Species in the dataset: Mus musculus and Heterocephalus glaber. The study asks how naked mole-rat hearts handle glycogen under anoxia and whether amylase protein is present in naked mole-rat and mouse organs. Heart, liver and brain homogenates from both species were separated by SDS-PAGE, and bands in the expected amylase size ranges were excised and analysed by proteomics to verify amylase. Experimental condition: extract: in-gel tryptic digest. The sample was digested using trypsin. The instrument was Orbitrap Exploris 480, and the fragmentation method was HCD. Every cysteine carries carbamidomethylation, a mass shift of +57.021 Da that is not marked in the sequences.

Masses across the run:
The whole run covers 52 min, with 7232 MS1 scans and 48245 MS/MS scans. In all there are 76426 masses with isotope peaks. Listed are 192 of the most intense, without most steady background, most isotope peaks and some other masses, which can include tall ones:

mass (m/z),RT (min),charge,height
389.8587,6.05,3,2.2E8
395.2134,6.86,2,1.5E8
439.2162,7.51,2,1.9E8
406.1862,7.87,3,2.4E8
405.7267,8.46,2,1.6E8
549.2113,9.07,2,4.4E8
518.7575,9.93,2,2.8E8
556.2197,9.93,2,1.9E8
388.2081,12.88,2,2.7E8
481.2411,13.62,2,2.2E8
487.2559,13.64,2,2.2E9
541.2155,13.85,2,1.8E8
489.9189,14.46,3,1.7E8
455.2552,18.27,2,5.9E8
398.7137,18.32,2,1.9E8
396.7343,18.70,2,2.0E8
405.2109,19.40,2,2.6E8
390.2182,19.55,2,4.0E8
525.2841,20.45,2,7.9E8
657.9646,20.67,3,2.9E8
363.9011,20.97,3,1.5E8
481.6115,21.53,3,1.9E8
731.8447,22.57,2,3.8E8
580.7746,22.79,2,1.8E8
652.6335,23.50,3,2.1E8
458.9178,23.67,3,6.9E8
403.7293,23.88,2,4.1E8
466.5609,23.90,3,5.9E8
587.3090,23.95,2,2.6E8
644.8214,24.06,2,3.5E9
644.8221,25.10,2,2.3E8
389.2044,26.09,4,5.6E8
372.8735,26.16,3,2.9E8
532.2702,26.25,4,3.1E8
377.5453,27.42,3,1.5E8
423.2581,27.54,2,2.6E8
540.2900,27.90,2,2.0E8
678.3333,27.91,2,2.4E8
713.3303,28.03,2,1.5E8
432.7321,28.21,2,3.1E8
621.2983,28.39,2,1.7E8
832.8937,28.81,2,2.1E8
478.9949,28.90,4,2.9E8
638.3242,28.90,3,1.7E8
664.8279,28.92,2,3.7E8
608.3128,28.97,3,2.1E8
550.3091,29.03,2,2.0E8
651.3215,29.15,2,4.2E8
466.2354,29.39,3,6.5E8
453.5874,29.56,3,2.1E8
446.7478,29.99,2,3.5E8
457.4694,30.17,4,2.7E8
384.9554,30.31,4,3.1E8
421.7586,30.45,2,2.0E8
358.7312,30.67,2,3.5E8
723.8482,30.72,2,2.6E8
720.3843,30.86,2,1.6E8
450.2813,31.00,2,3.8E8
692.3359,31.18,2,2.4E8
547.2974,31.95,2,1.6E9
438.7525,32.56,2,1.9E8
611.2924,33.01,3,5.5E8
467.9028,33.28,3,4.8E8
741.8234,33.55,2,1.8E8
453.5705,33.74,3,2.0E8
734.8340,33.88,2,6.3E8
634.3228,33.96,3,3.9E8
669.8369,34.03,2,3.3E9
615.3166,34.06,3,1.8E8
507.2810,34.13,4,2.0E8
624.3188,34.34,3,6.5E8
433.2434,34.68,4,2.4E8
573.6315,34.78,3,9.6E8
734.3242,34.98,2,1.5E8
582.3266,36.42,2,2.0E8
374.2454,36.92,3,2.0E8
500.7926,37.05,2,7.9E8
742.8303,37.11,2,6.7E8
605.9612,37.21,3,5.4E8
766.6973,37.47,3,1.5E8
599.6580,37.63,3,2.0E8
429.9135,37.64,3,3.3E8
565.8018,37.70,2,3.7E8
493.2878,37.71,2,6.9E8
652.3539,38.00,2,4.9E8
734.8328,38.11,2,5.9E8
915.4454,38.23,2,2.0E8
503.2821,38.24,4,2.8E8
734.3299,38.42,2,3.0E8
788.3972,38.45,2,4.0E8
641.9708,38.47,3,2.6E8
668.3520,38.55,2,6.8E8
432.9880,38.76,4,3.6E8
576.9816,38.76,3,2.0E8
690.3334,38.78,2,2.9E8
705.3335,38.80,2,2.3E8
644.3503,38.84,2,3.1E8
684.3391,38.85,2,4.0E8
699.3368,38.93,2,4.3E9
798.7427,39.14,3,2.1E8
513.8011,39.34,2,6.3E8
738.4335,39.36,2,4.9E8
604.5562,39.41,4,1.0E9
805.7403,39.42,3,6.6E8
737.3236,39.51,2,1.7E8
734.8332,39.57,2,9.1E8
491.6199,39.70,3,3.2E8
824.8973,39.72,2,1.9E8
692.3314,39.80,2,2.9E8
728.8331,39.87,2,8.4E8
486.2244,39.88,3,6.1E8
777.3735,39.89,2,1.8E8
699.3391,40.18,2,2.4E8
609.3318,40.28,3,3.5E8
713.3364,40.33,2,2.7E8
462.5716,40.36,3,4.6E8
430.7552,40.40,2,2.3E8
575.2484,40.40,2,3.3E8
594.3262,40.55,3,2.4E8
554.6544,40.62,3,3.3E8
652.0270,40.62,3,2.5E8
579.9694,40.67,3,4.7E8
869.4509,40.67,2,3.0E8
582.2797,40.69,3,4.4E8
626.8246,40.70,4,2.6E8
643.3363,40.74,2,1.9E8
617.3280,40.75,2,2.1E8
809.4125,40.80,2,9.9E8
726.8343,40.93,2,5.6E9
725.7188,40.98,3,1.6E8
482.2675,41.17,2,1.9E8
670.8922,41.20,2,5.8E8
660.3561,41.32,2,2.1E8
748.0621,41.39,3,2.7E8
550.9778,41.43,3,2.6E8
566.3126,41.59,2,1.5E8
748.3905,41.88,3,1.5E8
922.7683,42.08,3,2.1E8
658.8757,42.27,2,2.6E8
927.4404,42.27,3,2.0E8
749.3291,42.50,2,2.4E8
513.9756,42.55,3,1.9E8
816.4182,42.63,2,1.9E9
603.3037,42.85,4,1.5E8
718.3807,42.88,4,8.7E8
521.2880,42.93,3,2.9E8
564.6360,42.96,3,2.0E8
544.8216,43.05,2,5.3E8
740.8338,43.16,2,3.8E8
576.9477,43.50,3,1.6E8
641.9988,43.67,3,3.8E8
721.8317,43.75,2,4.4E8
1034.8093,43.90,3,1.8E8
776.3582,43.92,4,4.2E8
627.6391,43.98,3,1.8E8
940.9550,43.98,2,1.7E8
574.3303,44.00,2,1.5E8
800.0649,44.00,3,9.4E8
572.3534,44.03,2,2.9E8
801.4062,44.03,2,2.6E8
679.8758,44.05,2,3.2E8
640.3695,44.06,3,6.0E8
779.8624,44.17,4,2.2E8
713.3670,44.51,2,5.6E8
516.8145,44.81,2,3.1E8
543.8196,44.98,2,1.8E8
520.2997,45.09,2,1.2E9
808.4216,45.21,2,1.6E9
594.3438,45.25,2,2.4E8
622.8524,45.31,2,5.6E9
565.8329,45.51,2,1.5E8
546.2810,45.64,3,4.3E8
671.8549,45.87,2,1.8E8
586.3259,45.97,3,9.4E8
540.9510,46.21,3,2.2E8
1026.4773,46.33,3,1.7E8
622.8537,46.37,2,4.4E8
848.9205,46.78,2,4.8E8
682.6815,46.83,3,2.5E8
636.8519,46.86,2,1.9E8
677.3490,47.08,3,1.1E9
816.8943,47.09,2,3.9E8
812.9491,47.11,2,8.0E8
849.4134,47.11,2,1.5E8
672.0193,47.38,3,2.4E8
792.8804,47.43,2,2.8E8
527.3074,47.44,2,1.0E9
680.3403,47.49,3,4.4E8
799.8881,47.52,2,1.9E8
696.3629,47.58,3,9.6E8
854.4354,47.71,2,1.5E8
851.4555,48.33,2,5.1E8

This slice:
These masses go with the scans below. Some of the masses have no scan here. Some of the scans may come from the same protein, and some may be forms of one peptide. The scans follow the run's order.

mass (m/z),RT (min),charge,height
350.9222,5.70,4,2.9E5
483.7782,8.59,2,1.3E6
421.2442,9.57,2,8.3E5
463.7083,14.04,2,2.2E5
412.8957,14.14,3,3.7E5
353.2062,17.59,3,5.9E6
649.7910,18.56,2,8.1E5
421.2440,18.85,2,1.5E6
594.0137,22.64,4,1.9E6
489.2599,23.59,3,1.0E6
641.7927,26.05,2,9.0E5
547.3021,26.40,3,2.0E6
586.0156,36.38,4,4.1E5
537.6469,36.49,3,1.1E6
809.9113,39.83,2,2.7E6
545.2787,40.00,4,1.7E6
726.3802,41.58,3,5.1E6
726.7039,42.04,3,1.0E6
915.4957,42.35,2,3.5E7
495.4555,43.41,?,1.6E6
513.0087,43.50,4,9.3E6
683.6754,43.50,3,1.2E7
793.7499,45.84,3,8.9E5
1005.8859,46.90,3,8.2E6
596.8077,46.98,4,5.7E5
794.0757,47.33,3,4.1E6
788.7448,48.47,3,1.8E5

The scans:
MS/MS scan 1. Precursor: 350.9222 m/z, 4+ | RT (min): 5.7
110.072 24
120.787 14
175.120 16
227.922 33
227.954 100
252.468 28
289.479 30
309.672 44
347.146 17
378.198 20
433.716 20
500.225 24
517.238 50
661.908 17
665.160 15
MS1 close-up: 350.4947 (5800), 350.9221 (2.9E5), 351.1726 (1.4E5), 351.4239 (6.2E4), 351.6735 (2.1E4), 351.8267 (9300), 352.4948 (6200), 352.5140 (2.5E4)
ID: RGTSDEHEASRR
Est. probability: 0.90
From: Katanin p60 ATPase-containing subunit A-like 1 (Katnal1, Q8K0T4, Mus musculus)
Annotated peaks: 175.120 is y1 | 309.672 is y5^2+ | 378.198 is y6^2+ | 252.468 is y6^3+ | 500.225 is y8^2+ | 517.238 is b5 | 433.716 is y7-H2O^2+ | 110.072 is H immonium

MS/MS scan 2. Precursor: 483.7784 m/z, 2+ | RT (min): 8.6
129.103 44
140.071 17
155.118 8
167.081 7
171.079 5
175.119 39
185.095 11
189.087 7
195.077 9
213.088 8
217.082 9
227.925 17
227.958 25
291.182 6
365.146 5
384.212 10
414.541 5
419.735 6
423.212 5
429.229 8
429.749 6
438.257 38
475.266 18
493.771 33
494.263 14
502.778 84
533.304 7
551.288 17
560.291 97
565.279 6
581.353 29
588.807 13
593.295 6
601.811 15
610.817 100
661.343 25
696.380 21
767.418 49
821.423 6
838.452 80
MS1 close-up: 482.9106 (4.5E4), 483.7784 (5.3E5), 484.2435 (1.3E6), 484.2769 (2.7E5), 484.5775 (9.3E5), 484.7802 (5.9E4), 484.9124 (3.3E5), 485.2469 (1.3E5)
ID: KAADVHAVR
Est. probability: 0.99
From: Pyruvate kinase (GW7_06053, G5BHB1, Heterocephalus glaber)
Annotated peaks: 175.119 is y1 | 581.353 is y5 | 291.182 is y5^2+ | 696.380 is y6 | 767.418 is y7 | 384.212 is y7^2+ | 838.452 is y8 | 419.735 is y8^2+ | 821.423 is y8-NH3 | 185.095 is b4-NH3^2+ | 475.266 is p-NH3^2+

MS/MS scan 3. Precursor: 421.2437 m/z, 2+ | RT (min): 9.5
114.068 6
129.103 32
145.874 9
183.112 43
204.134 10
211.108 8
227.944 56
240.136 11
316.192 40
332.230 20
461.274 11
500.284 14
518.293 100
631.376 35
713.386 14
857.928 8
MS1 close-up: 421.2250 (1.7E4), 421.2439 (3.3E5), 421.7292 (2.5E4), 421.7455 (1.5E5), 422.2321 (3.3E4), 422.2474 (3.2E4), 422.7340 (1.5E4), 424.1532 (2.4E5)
ID: (-17.03)-QVLGEKGK
Est. probability: 0.99
From: Pyruvate kinase (GW7_06053, G5BHB1, Heterocephalus glaber)
Annotated peaks: 204.134 is y2 | 332.230 is y3 | 461.274 is y4 | 518.293 is y5 | 631.376 is y6 | 316.192 is y6^2+ | 211.108 is b2 | 129.103 is y1-H2O | 500.284 is y5-H2O | 183.112 is a2

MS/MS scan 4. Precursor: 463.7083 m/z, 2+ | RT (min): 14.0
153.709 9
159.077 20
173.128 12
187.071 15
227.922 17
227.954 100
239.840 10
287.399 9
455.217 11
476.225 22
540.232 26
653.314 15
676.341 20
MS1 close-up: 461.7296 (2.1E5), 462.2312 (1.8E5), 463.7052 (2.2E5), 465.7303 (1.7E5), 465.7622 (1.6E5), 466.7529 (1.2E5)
ID: DASLM(+15.99)AM(+15.99)R
Est. probability: 0.90
From: Katanin p60 ATPase-containing subunit A-like 1 (Katnal1, Q8K0T4, Mus musculus) (or a close relative)
Annotated peaks: 540.232 is y4 | 653.314 is y5 | 187.071 is b2 | 476.225 is y4-CH4SO | 676.341 is y6-CH4SO | 159.077 is a2

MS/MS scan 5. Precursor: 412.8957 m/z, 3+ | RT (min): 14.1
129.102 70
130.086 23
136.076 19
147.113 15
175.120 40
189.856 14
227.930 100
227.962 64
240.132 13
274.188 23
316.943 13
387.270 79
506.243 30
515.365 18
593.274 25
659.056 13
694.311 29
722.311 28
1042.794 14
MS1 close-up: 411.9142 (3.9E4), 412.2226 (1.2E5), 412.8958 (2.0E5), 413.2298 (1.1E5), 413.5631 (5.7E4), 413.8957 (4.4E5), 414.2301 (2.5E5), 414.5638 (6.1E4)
ID: YRGESEKLVR
Est. probability: 0.99
From: Katanin p60 ATPase-containing subunit A-like 1 (Katnal1, Q8K0T4, Mus musculus) (or a close relative)
Annotated peaks: 175.120 is y1 | 274.188 is y2 | 387.270 is y3 | 515.365 is y4 | 506.243 is b4 | 593.274 is b5 | 722.311 is b6 | 136.076 is Y immonium

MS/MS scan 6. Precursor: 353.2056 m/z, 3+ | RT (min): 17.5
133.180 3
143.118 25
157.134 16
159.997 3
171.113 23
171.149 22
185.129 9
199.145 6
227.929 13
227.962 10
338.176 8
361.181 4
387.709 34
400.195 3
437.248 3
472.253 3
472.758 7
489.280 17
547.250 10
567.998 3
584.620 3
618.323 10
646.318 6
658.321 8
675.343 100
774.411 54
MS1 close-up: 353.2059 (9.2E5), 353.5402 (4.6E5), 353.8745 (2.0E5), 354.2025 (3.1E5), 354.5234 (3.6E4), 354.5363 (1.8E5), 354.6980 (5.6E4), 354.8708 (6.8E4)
ID: IAVVGEGREK
Est. probability: 0.99
From: WD repeat-containing protein 1 (Wdr1, O88342, Mus musculus)
Annotated peaks: 489.280 is y4 | 618.323 is y5 | 675.343 is y6 | 338.176 is y6^2+ | 774.411 is y7 | 387.709 is y7^2+ | 437.248 is y8^2+ | 472.758 is y9^2+ | 185.129 is b2 | 472.253 is y4-NH3 | 658.321 is y6-NH3 | 157.134 is a2 | 143.118 is int AV-CO | 171.113 is int AV | 171.149 is int VV-CO | 199.145 is int VV | 400.195 is int GEGR

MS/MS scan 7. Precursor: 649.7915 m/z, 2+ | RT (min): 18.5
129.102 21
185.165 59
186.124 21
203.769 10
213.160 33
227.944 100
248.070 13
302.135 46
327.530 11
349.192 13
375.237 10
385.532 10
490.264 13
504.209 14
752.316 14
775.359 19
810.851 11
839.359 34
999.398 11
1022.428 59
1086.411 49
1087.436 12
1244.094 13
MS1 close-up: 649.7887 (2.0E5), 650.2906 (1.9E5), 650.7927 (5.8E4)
ID: LVSCSM(+15.99)DDTVR
Est. probability: 0.99
From: WD repeat-containing protein 1 (Wdr1, O88342, Mus musculus)
Annotated peaks: 375.237 is y3 | 490.264 is y4 | 839.359 is y7 | 999.398 is y8 | 213.160 is b2 | 775.359 is y7-CH4SO | 1022.428 is y9-CH4SO | 185.165 is a2

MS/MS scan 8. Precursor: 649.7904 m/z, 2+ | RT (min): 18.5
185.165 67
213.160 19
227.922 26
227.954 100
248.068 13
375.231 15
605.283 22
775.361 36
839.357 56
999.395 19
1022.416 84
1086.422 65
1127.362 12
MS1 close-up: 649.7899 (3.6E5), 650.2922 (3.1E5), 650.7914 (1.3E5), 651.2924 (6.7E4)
Same precursor as scan 7 and at about the same time. Recurring here: that scan's b2, y3, y7 and y8.
ID: LVSCSM(+15.99)DDTVR
Est. probability: 0.99
From: WD repeat-containing protein 1 (Wdr1, O88342, Mus musculus)
Annotated peaks: 375.231 is y3 | 605.283 is y5 | 839.357 is y7 | 999.395 is y8 | 1086.422 is y9 | 213.160 is b2 | 775.361 is y7-CH4SO | 1022.416 is y9-CH4SO | 185.165 is a2 | 248.068 is int SC

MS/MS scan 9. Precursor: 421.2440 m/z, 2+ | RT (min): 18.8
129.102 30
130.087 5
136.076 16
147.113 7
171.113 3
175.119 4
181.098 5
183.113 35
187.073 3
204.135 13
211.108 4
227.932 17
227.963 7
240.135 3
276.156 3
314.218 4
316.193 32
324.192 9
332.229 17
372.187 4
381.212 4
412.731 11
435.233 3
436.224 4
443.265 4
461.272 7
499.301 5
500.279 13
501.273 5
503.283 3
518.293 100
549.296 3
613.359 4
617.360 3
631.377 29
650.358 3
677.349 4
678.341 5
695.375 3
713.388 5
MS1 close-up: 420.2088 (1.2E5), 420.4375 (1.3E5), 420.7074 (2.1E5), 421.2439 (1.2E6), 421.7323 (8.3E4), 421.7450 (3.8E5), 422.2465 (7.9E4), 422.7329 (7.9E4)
Same precursor as scan 3, but 9 min later. Recurring here: that scan's b2, y2, y3, y4, y5, y6 and y6^2+.
ID: (-17.03)-QVLGEKGK
Est. probability: 0.99
From: Pyruvate kinase (GW7_06053, G5BHB1, Heterocephalus glaber)
Annotated peaks: 147.113 is y1 | 204.135 is y2 | 332.229 is y3 | 461.272 is y4 | 518.293 is y5 | 631.377 is y6 | 316.193 is y6^2+ | 211.108 is b2 | 324.192 is b3 | 381.212 is b4 | 695.375 is b7 | 129.102 is y1-H2O | 130.087 is y1-NH3 | 314.218 is y3-H2O | 443.265 is y4-H2O | 500.279 is y5-H2O | 501.273 is y5-NH3 | 678.341 is b7-NH3 | 183.113 is a2 | 412.731 is p-NH3^2+ | 171.113 is int LG | 187.073 is int GE | 372.187 is int GEKG

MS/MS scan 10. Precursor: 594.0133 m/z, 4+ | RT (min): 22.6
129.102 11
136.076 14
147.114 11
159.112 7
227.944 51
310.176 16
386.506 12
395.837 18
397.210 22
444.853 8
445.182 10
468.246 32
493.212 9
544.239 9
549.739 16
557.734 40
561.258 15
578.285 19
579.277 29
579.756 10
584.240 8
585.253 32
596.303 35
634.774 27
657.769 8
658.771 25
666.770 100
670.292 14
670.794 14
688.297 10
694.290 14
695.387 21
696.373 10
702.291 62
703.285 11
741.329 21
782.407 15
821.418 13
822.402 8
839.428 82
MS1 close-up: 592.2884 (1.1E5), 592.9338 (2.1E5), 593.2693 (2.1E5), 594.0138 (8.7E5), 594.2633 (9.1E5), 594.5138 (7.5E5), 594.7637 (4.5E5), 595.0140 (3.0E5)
ID: ASSHSRDPM(+15.99)EAM(+15.99)AMGSVQASYK
Est. probability: 0.65
Other contenders: ASSHSRDPMEAM(+15.99)AM(+15.99)GSVQASYK (prob. 0.20); ASSHSRDPM(+15.99)EAMAM(+15.99)GSVQASYK (prob. 0.10)
Positional isomers that this scan does not fully resolve.
From: Pyruvate kinase (GW7_06053, G5BHB1, Heterocephalus glaber)
Annotated peaks under the best match: 147.114 is y1 | 310.176 is y2 | 397.210 is y3 | 468.246 is y4 | 596.303 is y5 | 782.407 is y7 | 839.428 is y8 | 741.329 is b7 | 493.212 is b9^2+ | 557.734 is b10^2+ | 395.837 is b11^3+ | 666.770 is b12^2+ | 444.853 is b12^3+ | 702.291 is b13^2+ | 129.102 is y1-H2O | 579.277 is y5-NH3 | 821.418 is y8-H2O | 822.402 is y8-NH3 | 657.769 is b12-H2O^2+ | 136.076 is Y immonium

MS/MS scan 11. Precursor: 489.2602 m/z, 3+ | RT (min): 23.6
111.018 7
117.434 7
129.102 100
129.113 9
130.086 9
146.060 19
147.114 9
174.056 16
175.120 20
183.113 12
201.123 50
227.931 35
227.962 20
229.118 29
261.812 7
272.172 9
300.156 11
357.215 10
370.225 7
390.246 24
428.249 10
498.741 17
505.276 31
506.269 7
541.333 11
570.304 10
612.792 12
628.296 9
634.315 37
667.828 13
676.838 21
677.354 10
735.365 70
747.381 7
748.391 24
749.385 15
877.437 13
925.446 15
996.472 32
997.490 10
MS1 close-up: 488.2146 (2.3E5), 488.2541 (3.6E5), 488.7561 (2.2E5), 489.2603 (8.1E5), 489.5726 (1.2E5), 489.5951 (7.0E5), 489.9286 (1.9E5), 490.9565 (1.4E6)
ID: IKDIAW(+3.99)TEDSKR
Est. probability: 0.90
From: WD repeat-containing protein 1 (Wdr1, O88342, Mus musculus)
Annotated peaks: 175.120 is y1 | 390.246 is y3 | 505.276 is y4 | 634.315 is y5 | 735.365 is y6 | 925.446 is y7 | 996.472 is y8 | 498.741 is y8^2+ | 612.792 is y10^2+ | 676.838 is y11^2+ | 357.215 is b3 | 541.333 is b5 | 667.828 is y11-H2O^2+ | 201.123 is int DI-CO | 229.118 is int DI | 300.156 is int DIA | 428.249 is int KDIA | 129.113 is R immonium

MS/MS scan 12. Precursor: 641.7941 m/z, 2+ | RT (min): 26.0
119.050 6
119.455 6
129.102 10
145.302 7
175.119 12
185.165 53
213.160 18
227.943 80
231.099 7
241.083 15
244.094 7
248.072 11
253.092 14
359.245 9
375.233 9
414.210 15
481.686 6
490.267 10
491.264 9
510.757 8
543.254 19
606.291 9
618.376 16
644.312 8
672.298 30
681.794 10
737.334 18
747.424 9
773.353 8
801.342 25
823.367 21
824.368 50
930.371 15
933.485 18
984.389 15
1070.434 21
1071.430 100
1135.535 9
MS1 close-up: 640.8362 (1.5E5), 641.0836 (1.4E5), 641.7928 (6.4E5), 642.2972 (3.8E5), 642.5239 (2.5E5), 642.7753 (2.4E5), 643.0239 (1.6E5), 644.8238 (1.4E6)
Against scan 8, this peptide measures about 15.99 Da lighter. Shared peaks include that scan's b2 and y3. Moved by the same mass: scan 8's y7 to 823.367, y9 to 1070.434.
ID: LVSCSMDDTVR
Est. probability: 0.99
From: WD repeat-containing protein 1 (Wdr1, O88342, Mus musculus)
Annotated peaks: 175.119 is y1 | 375.233 is y3 | 490.267 is y4 | 823.367 is y7 | 1070.434 is y9 | 213.160 is b2 | 185.165 is a2

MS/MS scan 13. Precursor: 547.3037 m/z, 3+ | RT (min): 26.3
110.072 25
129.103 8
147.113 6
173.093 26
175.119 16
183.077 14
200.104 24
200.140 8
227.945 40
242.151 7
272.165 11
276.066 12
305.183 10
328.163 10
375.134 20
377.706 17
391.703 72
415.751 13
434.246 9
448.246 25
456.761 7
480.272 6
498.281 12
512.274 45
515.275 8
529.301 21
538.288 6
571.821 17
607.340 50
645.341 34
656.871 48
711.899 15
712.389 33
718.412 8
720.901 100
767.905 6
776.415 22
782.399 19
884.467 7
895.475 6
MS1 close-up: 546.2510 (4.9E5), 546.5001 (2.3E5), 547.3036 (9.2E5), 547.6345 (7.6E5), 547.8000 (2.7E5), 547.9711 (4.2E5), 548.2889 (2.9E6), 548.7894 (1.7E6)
ID: AQQVALQEQEIARR
Est. probability: 0.90
From: Flotillin (Flot1, G5C3C4, Heterocephalus glaber)
Annotated peaks: 175.119 is y1 | 515.275 is y8^2+ | 571.821 is y9^2+ | 607.340 is y10^2+ | 656.871 is y11^2+ | 720.901 is y12^2+ | 200.104 is b2 | 328.163 is b3 | 884.467 is y7-NH3 | 711.899 is y12-H2O^2+ | 712.389 is y12-NH3^2+ | 776.415 is y13-NH3^2+ | 183.077 is b2-NH3 | 242.151 is int LQ

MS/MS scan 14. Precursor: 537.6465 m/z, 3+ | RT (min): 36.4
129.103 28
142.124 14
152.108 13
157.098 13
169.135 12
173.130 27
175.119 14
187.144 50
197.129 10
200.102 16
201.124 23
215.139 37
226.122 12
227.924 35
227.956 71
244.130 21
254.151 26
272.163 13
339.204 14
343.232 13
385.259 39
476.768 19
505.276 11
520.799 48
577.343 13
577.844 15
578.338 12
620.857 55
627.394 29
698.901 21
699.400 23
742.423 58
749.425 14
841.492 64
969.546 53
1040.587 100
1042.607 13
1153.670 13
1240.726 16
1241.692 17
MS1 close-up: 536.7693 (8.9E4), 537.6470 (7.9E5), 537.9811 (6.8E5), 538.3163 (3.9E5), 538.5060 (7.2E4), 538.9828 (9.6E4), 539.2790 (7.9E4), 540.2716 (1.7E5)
ID: LTGVSIAQVN(+0.98)NKPLR
Est. probability: 0.95
From: Flotillin (Flot1, G5C3C4, Heterocephalus glaber)
Annotated peaks: 175.119 is y1 | 385.259 is y3 | 627.394 is y5 | 742.423 is y6 | 841.492 is y7 | 969.546 is y8 | 1040.587 is y9 | 520.799 is y9^2+ | 1153.670 is y10 | 577.343 is y10^2+ | 620.857 is y11^2+ | 698.901 is y13^2+ | 749.425 is y14^2+ | 215.139 is b2 | 272.163 is b3 | 476.768 is y8-NH3^2+ | 197.129 is b2-H2O | 254.151 is b3-H2O | 187.144 is a2 | 129.103 is int GV-CO | 157.098 is int GV | 173.130 is int SI-CO | 200.102 is int AQ | 201.124 is int SI | 226.122 is int GVS-H2O | 244.130 is int GVS | 577.844 is y10^2+ iso1 | 699.400 is y13^2+ iso1

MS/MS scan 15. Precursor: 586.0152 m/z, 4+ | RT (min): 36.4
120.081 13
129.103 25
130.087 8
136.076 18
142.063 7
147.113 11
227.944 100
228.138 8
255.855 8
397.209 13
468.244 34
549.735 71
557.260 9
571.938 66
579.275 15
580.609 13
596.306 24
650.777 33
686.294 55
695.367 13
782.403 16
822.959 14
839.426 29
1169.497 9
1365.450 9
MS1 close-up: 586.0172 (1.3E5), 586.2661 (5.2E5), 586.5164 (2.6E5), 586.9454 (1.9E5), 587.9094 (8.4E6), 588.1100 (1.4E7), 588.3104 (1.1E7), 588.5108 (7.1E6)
ID: ASSHSRDPMEAMAMGSVQASYK
Est. probability: 0.99
From: Pyruvate kinase (GW7_06053, G5BHB1, Heterocephalus glaber)
Annotated peaks: 147.113 is y1 | 397.209 is y3 | 468.244 is y4 | 596.306 is y5 | 695.367 is y6 | 782.403 is y7 | 839.426 is y8 | 549.735 is b10^2+ | 1169.497 is b11 | 650.777 is b12^2+ | 686.294 is b13^2+ | 129.103 is y1-H2O | 130.087 is y1-NH3 | 579.275 is y5-NH3 | 136.076 is Y immonium

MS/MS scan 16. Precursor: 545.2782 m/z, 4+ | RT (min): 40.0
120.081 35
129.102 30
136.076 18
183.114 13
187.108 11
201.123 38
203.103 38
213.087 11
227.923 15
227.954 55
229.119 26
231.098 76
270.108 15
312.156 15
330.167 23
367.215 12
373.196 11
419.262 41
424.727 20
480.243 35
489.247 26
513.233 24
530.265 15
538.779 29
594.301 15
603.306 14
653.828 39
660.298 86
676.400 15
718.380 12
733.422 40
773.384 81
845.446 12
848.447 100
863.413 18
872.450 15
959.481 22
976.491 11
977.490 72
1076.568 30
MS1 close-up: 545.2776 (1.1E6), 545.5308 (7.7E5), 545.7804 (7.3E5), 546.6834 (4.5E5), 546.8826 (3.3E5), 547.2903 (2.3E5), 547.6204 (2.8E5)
ID: DKGPDFLVTEVEN(+0.98)GGSLGSKK
Est. probability: 0.99
From: Pyruvate kinase (GW7_06053, G5BHB1, Heterocephalus glaber)
Annotated peaks: 419.262 is y4 | 676.400 is y7 | 733.422 is y8 | 367.215 is y8^2+ | 848.447 is y9 | 424.727 is y9^2+ | 977.490 is y10 | 489.247 is y10^2+ | 1076.568 is y11 | 538.779 is y11^2+ | 603.306 is y12^2+ | 653.828 is y13^2+ | 594.301 is y17^3+ | 513.233 is b5 | 660.298 is b6 | 773.384 is b7 | 872.450 is b8 | 129.102 is y1-H2O | 959.481 is y10-H2O | 480.243 is y10-H2O^2+ | 530.265 is y11-NH3^2+ | 183.114 is int VT-H2O | 201.123 is int VT | 203.103 is int TE-CO | 213.087 is int PD | 229.119 is int EV | 231.098 is int TE | 270.108 is int GPD | 312.156 is int VTE-H2O | 330.167 is int VTE | 120.081 is F immonium

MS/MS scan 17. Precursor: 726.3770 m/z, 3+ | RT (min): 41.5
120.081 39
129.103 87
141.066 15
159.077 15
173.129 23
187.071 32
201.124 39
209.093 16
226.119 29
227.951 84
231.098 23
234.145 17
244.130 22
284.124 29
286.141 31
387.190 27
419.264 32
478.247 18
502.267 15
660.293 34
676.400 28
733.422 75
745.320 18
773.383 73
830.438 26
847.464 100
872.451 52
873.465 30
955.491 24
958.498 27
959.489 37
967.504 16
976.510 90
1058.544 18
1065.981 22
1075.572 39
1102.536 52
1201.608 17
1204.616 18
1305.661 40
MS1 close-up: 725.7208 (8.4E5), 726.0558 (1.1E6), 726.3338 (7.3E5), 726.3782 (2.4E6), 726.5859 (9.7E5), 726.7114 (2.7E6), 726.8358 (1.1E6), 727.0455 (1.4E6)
Compared with scan 16, the neutral mass is about 0.97 Da lighter. Recurring here: that scan's b6, b7, b8, y4, y7 and y8. Moved by the same mass: scan 16's y9 to 847.464, y10 to 976.510, y11 to 1075.572.
ID: DKGPDFLVTEVENGGSLGSKK
Est. probability: 0.98
From: Pyruvate kinase (GW7_06053, G5BHB1, Heterocephalus glaber)
Annotated peaks: 419.264 is y4 | 676.400 is y7 | 733.422 is y8 | 847.464 is y9 | 976.510 is y10 | 1075.572 is y11 | 1204.616 is y12 | 1305.661 is y13 | 967.504 is y19^2+ | 244.130 is b2 | 660.293 is b6 | 773.383 is b7 | 387.190 is b7^2+ | 872.451 is b8 | 1102.536 is b10 | 1201.608 is b11 | 129.103 is y1-H2O | 830.438 is y9-NH3 | 958.498 is y10-H2O | 959.489 is y10-NH3 | 1058.544 is y11-NH3 | 226.119 is b2-H2O | 284.124 is b3-NH3 | 955.491 is b9-H2O | 478.247 is b9-H2O^2+ | 173.129 is int VT-CO | 201.124 is int VT | 231.098 is int TE | 120.081 is F immonium

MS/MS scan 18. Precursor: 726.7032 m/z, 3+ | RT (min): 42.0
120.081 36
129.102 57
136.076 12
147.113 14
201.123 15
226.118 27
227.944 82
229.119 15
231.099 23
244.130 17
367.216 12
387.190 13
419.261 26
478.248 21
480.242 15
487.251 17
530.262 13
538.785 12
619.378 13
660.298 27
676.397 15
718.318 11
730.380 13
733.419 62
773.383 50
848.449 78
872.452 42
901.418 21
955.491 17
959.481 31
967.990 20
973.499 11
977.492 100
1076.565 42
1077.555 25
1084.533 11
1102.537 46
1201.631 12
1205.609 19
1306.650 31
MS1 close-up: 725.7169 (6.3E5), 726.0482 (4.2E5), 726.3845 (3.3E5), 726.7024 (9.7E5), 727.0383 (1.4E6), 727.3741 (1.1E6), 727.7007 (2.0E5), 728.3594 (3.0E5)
Same neutral mass as scan 16, at another charge, but 2 min later. Shared peaks include scan 16's y4, y7, y8, y8^2+, y9, y10, y11 and y11^2+.
ID: DKGPDFLVTEVEN(+0.98)GGSLGSKK
Est. probability: 0.99
From: Pyruvate kinase (GW7_06053, G5BHB1, Heterocephalus glaber)
Annotated peaks: 147.113 is y1 | 419.261 is y4 | 619.378 is y6 | 676.397 is y7 | 733.419 is y8 | 367.216 is y8^2+ | 848.449 is y9 | 977.492 is y10 | 1076.565 is y11 | 538.785 is y11^2+ | 1205.609 is y12 | 1306.650 is y13 | 967.990 is y19^2+ | 244.130 is b2 | 660.298 is b6 | 773.383 is b7 | 387.190 is b7^2+ | 872.452 is b8 | 973.499 is b9 | 487.251 is b9^2+ | 1102.537 is b10 | 129.102 is y1-H2O | 959.481 is y10-H2O | 480.242 is y10-H2O^2+ | 530.262 is y11-NH3^2+ | 226.118 is b2-H2O | 955.491 is b9-H2O | 478.248 is b9-H2O^2+ | 1084.533 is b10-H2O | 201.123 is int VT | 229.119 is int EV | 231.099 is int TE | 120.081 is F immonium

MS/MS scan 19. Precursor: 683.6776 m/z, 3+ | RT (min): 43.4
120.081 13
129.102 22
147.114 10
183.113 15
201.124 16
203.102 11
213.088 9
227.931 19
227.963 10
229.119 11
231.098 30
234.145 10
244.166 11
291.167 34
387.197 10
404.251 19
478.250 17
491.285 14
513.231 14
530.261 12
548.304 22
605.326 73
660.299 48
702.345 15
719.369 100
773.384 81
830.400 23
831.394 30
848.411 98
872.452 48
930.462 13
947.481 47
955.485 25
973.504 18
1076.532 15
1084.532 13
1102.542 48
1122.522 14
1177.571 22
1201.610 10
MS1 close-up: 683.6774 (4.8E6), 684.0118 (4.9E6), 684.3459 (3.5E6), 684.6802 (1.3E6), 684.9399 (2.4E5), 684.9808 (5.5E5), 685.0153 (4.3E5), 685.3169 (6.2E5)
Against scan 17, the neutral mass is about 128.10 Da lighter. Shared peaks include scan 17's b6, b7, b7^2+, b8, b10 and b11. Moved by the same mass: that scan's y4 to 291.167 (y3 here), y7 to 548.304 (y6 here), y8 to 605.326 (y7 here), y9 to 719.369 (y8 here), y10 to 848.411 (y9 here).
ID: DKGPDFLVTEVENGGSLGSK
Est. probability: 0.99
From: Pyruvate kinase (GW7_06053, G5BHB1, Heterocephalus glaber)
Annotated peaks: 147.114 is y1 | 234.145 is y2 | 291.167 is y3 | 404.251 is y4 | 491.285 is y5 | 548.304 is y6 | 605.326 is y7 | 719.369 is y8 | 848.411 is y9 | 947.481 is y10 | 1076.532 is y11 | 1177.571 is y12 | 513.231 is b5 | 660.299 is b6 | 773.384 is b7 | 387.197 is b7^2+ | 872.452 is b8 | 973.504 is b9 | 1102.542 is b10 | 1201.610 is b11 | 129.102 is y1-H2O | 702.345 is y8-NH3 | 830.400 is y9-H2O | 930.462 is y10-NH3 | 955.485 is b9-H2O | 478.250 is b9-H2O^2+ | 1084.532 is b10-H2O | 183.113 is int VT-H2O | 201.124 is int VT | 203.102 is int TE-CO | 213.088 is int PD | 229.119 is int EV | 231.098 is int TE | 120.081 is F immonium

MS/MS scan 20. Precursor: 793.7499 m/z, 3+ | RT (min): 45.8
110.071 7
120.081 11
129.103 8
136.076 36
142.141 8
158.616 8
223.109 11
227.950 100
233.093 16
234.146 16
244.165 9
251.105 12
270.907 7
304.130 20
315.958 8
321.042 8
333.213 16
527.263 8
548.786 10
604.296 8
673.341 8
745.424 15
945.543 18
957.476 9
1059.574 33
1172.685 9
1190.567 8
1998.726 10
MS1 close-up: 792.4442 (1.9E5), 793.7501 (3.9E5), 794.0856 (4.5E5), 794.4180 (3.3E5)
ID: YSALDKWTNQLNSLNQAVVSK
Est. probability: 0.90
From: COP9 signalosome complex subunit 2 (GW7_07415, G5CA43, Heterocephalus glaber)
Annotated peaks: 234.146 is y2 | 333.213 is y3 | 745.424 is y7 | 945.543 is y9 | 1059.574 is y10 | 1172.685 is y11 | 251.105 is b2 | 604.296 is b10^2+ | 129.103 is y1-H2O | 233.093 is b2-H2O | 304.130 is b3-H2O | 1190.567 is b10-NH3 | 223.109 is a2 | 136.076 is Y immonium

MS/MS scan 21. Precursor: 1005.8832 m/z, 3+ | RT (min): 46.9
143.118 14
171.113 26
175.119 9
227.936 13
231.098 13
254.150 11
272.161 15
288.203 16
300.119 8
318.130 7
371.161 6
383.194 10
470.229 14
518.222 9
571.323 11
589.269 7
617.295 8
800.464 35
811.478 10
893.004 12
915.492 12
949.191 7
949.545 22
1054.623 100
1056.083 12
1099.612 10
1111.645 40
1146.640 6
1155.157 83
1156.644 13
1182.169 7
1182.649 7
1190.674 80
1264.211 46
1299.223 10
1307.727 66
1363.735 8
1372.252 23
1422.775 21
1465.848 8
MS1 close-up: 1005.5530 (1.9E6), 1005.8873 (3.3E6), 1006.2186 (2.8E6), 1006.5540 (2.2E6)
ID: VATESFASDPILYRPVAVALDTKGPEIR
Est. probability: 0.90
From: Pyruvate kinase (GW7_06053, G5BHB1, Heterocephalus glaber)
Annotated peaks: 175.119 is y1 | 288.203 is y2 | 571.323 is y5 | 800.464 is y7 | 915.492 is y8 | 1099.612 is y10 | 1465.848 is y14 | 811.478 is y15^2+ | 893.004 is y16^2+ | 949.545 is y17^2+ | 1054.623 is y19^2+ | 171.113 is b2 | 272.161 is b3 | 1146.640 is y21-H2O^2+ | 1182.169 is y22-H2O^2+ | 1182.649 is y22-NH3^2+ | 1299.223 is y24-H2O^2+ | 1363.735 is y25-H2O^2+ | 254.150 is b3-H2O | 383.194 is b4-H2O | 470.229 is b5-H2O | 617.295 is b6-H2O | 143.118 is a2 | 231.098 is int TE | 300.119 is int SDP | 318.130 is int TES

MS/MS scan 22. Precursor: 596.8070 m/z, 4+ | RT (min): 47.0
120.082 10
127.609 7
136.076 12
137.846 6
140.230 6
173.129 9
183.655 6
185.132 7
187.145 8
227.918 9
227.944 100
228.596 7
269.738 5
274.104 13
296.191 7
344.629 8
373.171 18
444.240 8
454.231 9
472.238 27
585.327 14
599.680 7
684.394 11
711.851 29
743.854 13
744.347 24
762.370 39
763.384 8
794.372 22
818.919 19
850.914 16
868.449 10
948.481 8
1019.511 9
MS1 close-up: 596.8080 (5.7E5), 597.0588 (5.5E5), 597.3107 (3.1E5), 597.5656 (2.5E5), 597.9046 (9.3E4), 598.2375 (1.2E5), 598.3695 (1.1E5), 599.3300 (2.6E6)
ID: TGDVVIVLTGW(+3.99)RPGSGFTNTM(+15.99)R
Est. probability: 0.25
Other contenders: TGDVVIVLTGW(+3.99)RP(+15.99)GSGFTNTMR (prob. 0.05)
Positional isomers that this scan does not fully resolve.
From: Pyruvate kinase (GW7_06053, G5BHB1, Heterocephalus glaber), if the peptide is right
Annotated peaks under the best match: 743.854 is y13^2+ | 794.372 is y14^2+ | 850.914 is y15^2+ | 274.104 is b3 | 373.171 is b4 | 472.238 is b5 | 585.327 is b6 | 684.394 is b7 | 711.851 is y13-CH4SO^2+ | 762.370 is y14-CH4SO^2+ | 818.919 is y15-CH4SO^2+ | 948.481 is y17-NH3^2+ | 454.231 is b5-H2O | 120.082 is F immonium

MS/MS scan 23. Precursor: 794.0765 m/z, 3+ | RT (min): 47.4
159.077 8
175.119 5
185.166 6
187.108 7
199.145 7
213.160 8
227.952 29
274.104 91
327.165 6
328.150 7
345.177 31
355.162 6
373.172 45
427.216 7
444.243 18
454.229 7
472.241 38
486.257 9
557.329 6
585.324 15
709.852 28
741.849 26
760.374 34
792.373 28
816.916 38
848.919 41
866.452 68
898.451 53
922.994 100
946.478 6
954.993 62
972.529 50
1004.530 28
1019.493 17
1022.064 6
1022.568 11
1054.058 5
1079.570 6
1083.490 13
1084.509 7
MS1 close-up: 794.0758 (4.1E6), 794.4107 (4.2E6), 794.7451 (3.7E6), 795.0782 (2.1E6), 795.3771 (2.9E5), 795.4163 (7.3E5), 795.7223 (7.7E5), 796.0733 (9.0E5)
ID: TGDVVIVLTGWRPGSGFTNTM(+15.99)R
Est. probability: 0.90
From: Pyruvate kinase (GW7_06053, G5BHB1, Heterocephalus glaber)
Annotated peaks: 175.119 is y1 | 1083.490 is y10 | 741.849 is y13^2+ | 792.373 is y14^2+ | 848.919 is y15^2+ | 898.451 is y16^2+ | 954.993 is y17^2+ | 1004.530 is y18^2+ | 1054.058 is y19^2+ | 159.077 is b2 | 274.104 is b3 | 373.172 is b4 | 472.241 is b5 | 585.324 is b6 | 1019.493 is y10-CH4SO | 709.852 is y13-CH4SO^2+ | 760.374 is y14-CH4SO^2+ | 816.916 is y15-CH4SO^2+ | 866.452 is y16-CH4SO^2+ | 922.994 is y17-CH4SO^2+ | 946.478 is y17-NH3^2+ | 972.529 is y18-CH4SO^2+ | 1022.064 is y19-CH4SO^2+ | 355.162 is b4-H2O | 454.229 is b5-H2O | 345.177 is a4 | 444.243 is a5 | 557.329 is a6 | 185.166 is int VI-CO | 199.145 is int VV | 213.160 is int VI | 1022.568 is y19-CH4SO^2+ iso1

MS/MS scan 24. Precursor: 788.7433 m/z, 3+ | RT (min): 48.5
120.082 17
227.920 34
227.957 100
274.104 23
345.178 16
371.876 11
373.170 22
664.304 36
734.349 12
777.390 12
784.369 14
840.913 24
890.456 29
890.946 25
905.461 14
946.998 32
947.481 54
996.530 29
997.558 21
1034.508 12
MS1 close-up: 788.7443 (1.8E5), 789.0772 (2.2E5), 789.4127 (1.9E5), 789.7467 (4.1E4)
Relative to scan 23, the neutral mass is about 16.00 Da lighter. Recurring here: that scan's b3 and b4. Shifted by that mass, divided by the ion's charge: scan 23's y14^2+ to 784.369, y15^2+ to 840.913, y16^2+ to 890.456, y17^2+ to 946.998, y18^2+ to 996.530.
ID: TGDVVIVLTGWRPGSGFTNTMR
Est. probability: 0.90
From: Pyruvate kinase (GW7_06053, G5BHB1, Heterocephalus glaber)
Annotated peaks: 784.369 is y14^2+ | 840.913 is y15^2+ | 890.456 is y16^2+ | 946.998 is y17^2+ | 996.530 is y18^2+ | 274.104 is b3 | 373.170 is b4 | 345.178 is a4 | 120.082 is F immonium

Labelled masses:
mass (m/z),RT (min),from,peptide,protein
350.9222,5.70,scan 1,RGTSDEHEASRR,Katnal1
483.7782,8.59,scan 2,KAADVHAVR,Pyruvate kinase (G5BHB1)
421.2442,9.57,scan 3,(-17.03)-QVLGEKGK,Pyruvate kinase (G5BHB1)
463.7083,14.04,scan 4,DASLM(+15.99)AM(+15.99)R,Katnal1 (or a close relative)
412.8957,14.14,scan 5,YRGESEKLVR,Katnal1 (or a close relative)
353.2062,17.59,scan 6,IAVVGEGREK,Wdr1
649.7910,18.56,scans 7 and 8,LVSCSM(+15.99)DDTVR,Wdr1
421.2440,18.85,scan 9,(-17.03)-QVLGEKGK,Pyruvate kinase (G5BHB1)
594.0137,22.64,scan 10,ASSHSRDPM(+15.99)EAM(+15.99)AMGSVQASYK (site uncertain),Pyruvate kinase (G5BHB1)
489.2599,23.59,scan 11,IKDIAW(+3.99)TEDSKR,Wdr1
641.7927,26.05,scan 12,LVSCSMDDTVR,Wdr1
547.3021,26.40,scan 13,AQQVALQEQEIARR,Flot1
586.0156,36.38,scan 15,ASSHSRDPMEAMAMGSVQASYK,Pyruvate kinase (G5BHB1)
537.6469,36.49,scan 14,LTGVSIAQVN(+0.98)NKPLR,Flot1
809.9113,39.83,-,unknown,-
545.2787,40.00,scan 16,DKGPDFLVTEVEN(+0.98)GGSLGSKK,Pyruvate kinase (G5BHB1)
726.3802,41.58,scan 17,DKGPDFLVTEVENGGSLGSKK,Pyruvate kinase (G5BHB1)
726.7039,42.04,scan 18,DKGPDFLVTEVEN(+0.98)GGSLGSKK,Pyruvate kinase (G5BHB1)
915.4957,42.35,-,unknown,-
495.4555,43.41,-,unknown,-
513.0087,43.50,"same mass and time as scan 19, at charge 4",DKGPDFLVTEVENGGSLGSK,Pyruvate kinase (G5BHB1)
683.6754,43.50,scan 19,DKGPDFLVTEVENGGSLGSK,Pyruvate kinase (G5BHB1)
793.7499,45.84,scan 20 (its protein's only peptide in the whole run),YSALDKWTNQLNSLNQAVVSK,COP9 signalosome complex subunit 2 (G5CA43) (rests on one peptide)
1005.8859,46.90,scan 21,VATESFASDPILYRPVAVALDTKGPEIR,Pyruvate kinase (G5BHB1)
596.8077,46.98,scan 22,TGDVVIVLTGW(+3.99)RPGSGFTNTM(+15.99)R (only a guess),"Pyruvate kinase (G5BHB1), if the peptide is right"
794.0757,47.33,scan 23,TGDVVIVLTGWRPGSGFTNTM(+15.99)R,Pyruvate kinase (G5BHB1)
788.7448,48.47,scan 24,TGDVVIVLTGWRPGSGFTNTMR,Pyruvate kinase (G5BHB1)

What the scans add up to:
- Scans 1, 4 and 5: 3 peptides of Katanin p60 ATPase-containing subunit A-like 1 (Katnal1, Q8K0T4, Mus musculus). These scans cover residues 279-288, 314-325 and 424-431 of its 488 residues. 2 of the peptides could also come from a close relative.
- Scans 2, 3, 9, 10, 15, 16, 17, 18, 19, 21, 23 and 24: 7 peptides of Pyruvate kinase (GW7_06053, G5BHB1, Heterocephalus glaber). These scans cover residues 184-211, 278-298, 338-354, 494-515 and 662-683 of its 688 residues. Scan 22 may belong here too.
- Scans 6, 7, 8, 11 and 12: 3 peptides of WD repeat-containing protein 1 (Wdr1, O88342, Mus musculus). These scans cover residues 105-126 and 379-389 of its 606 residues.
- Scans 13 and 14: 2 peptides of Flotillin (Flot1, G5C3C4, Heterocephalus glaber). These scans cover residues 262-275 and 411-425 of its 427 residues.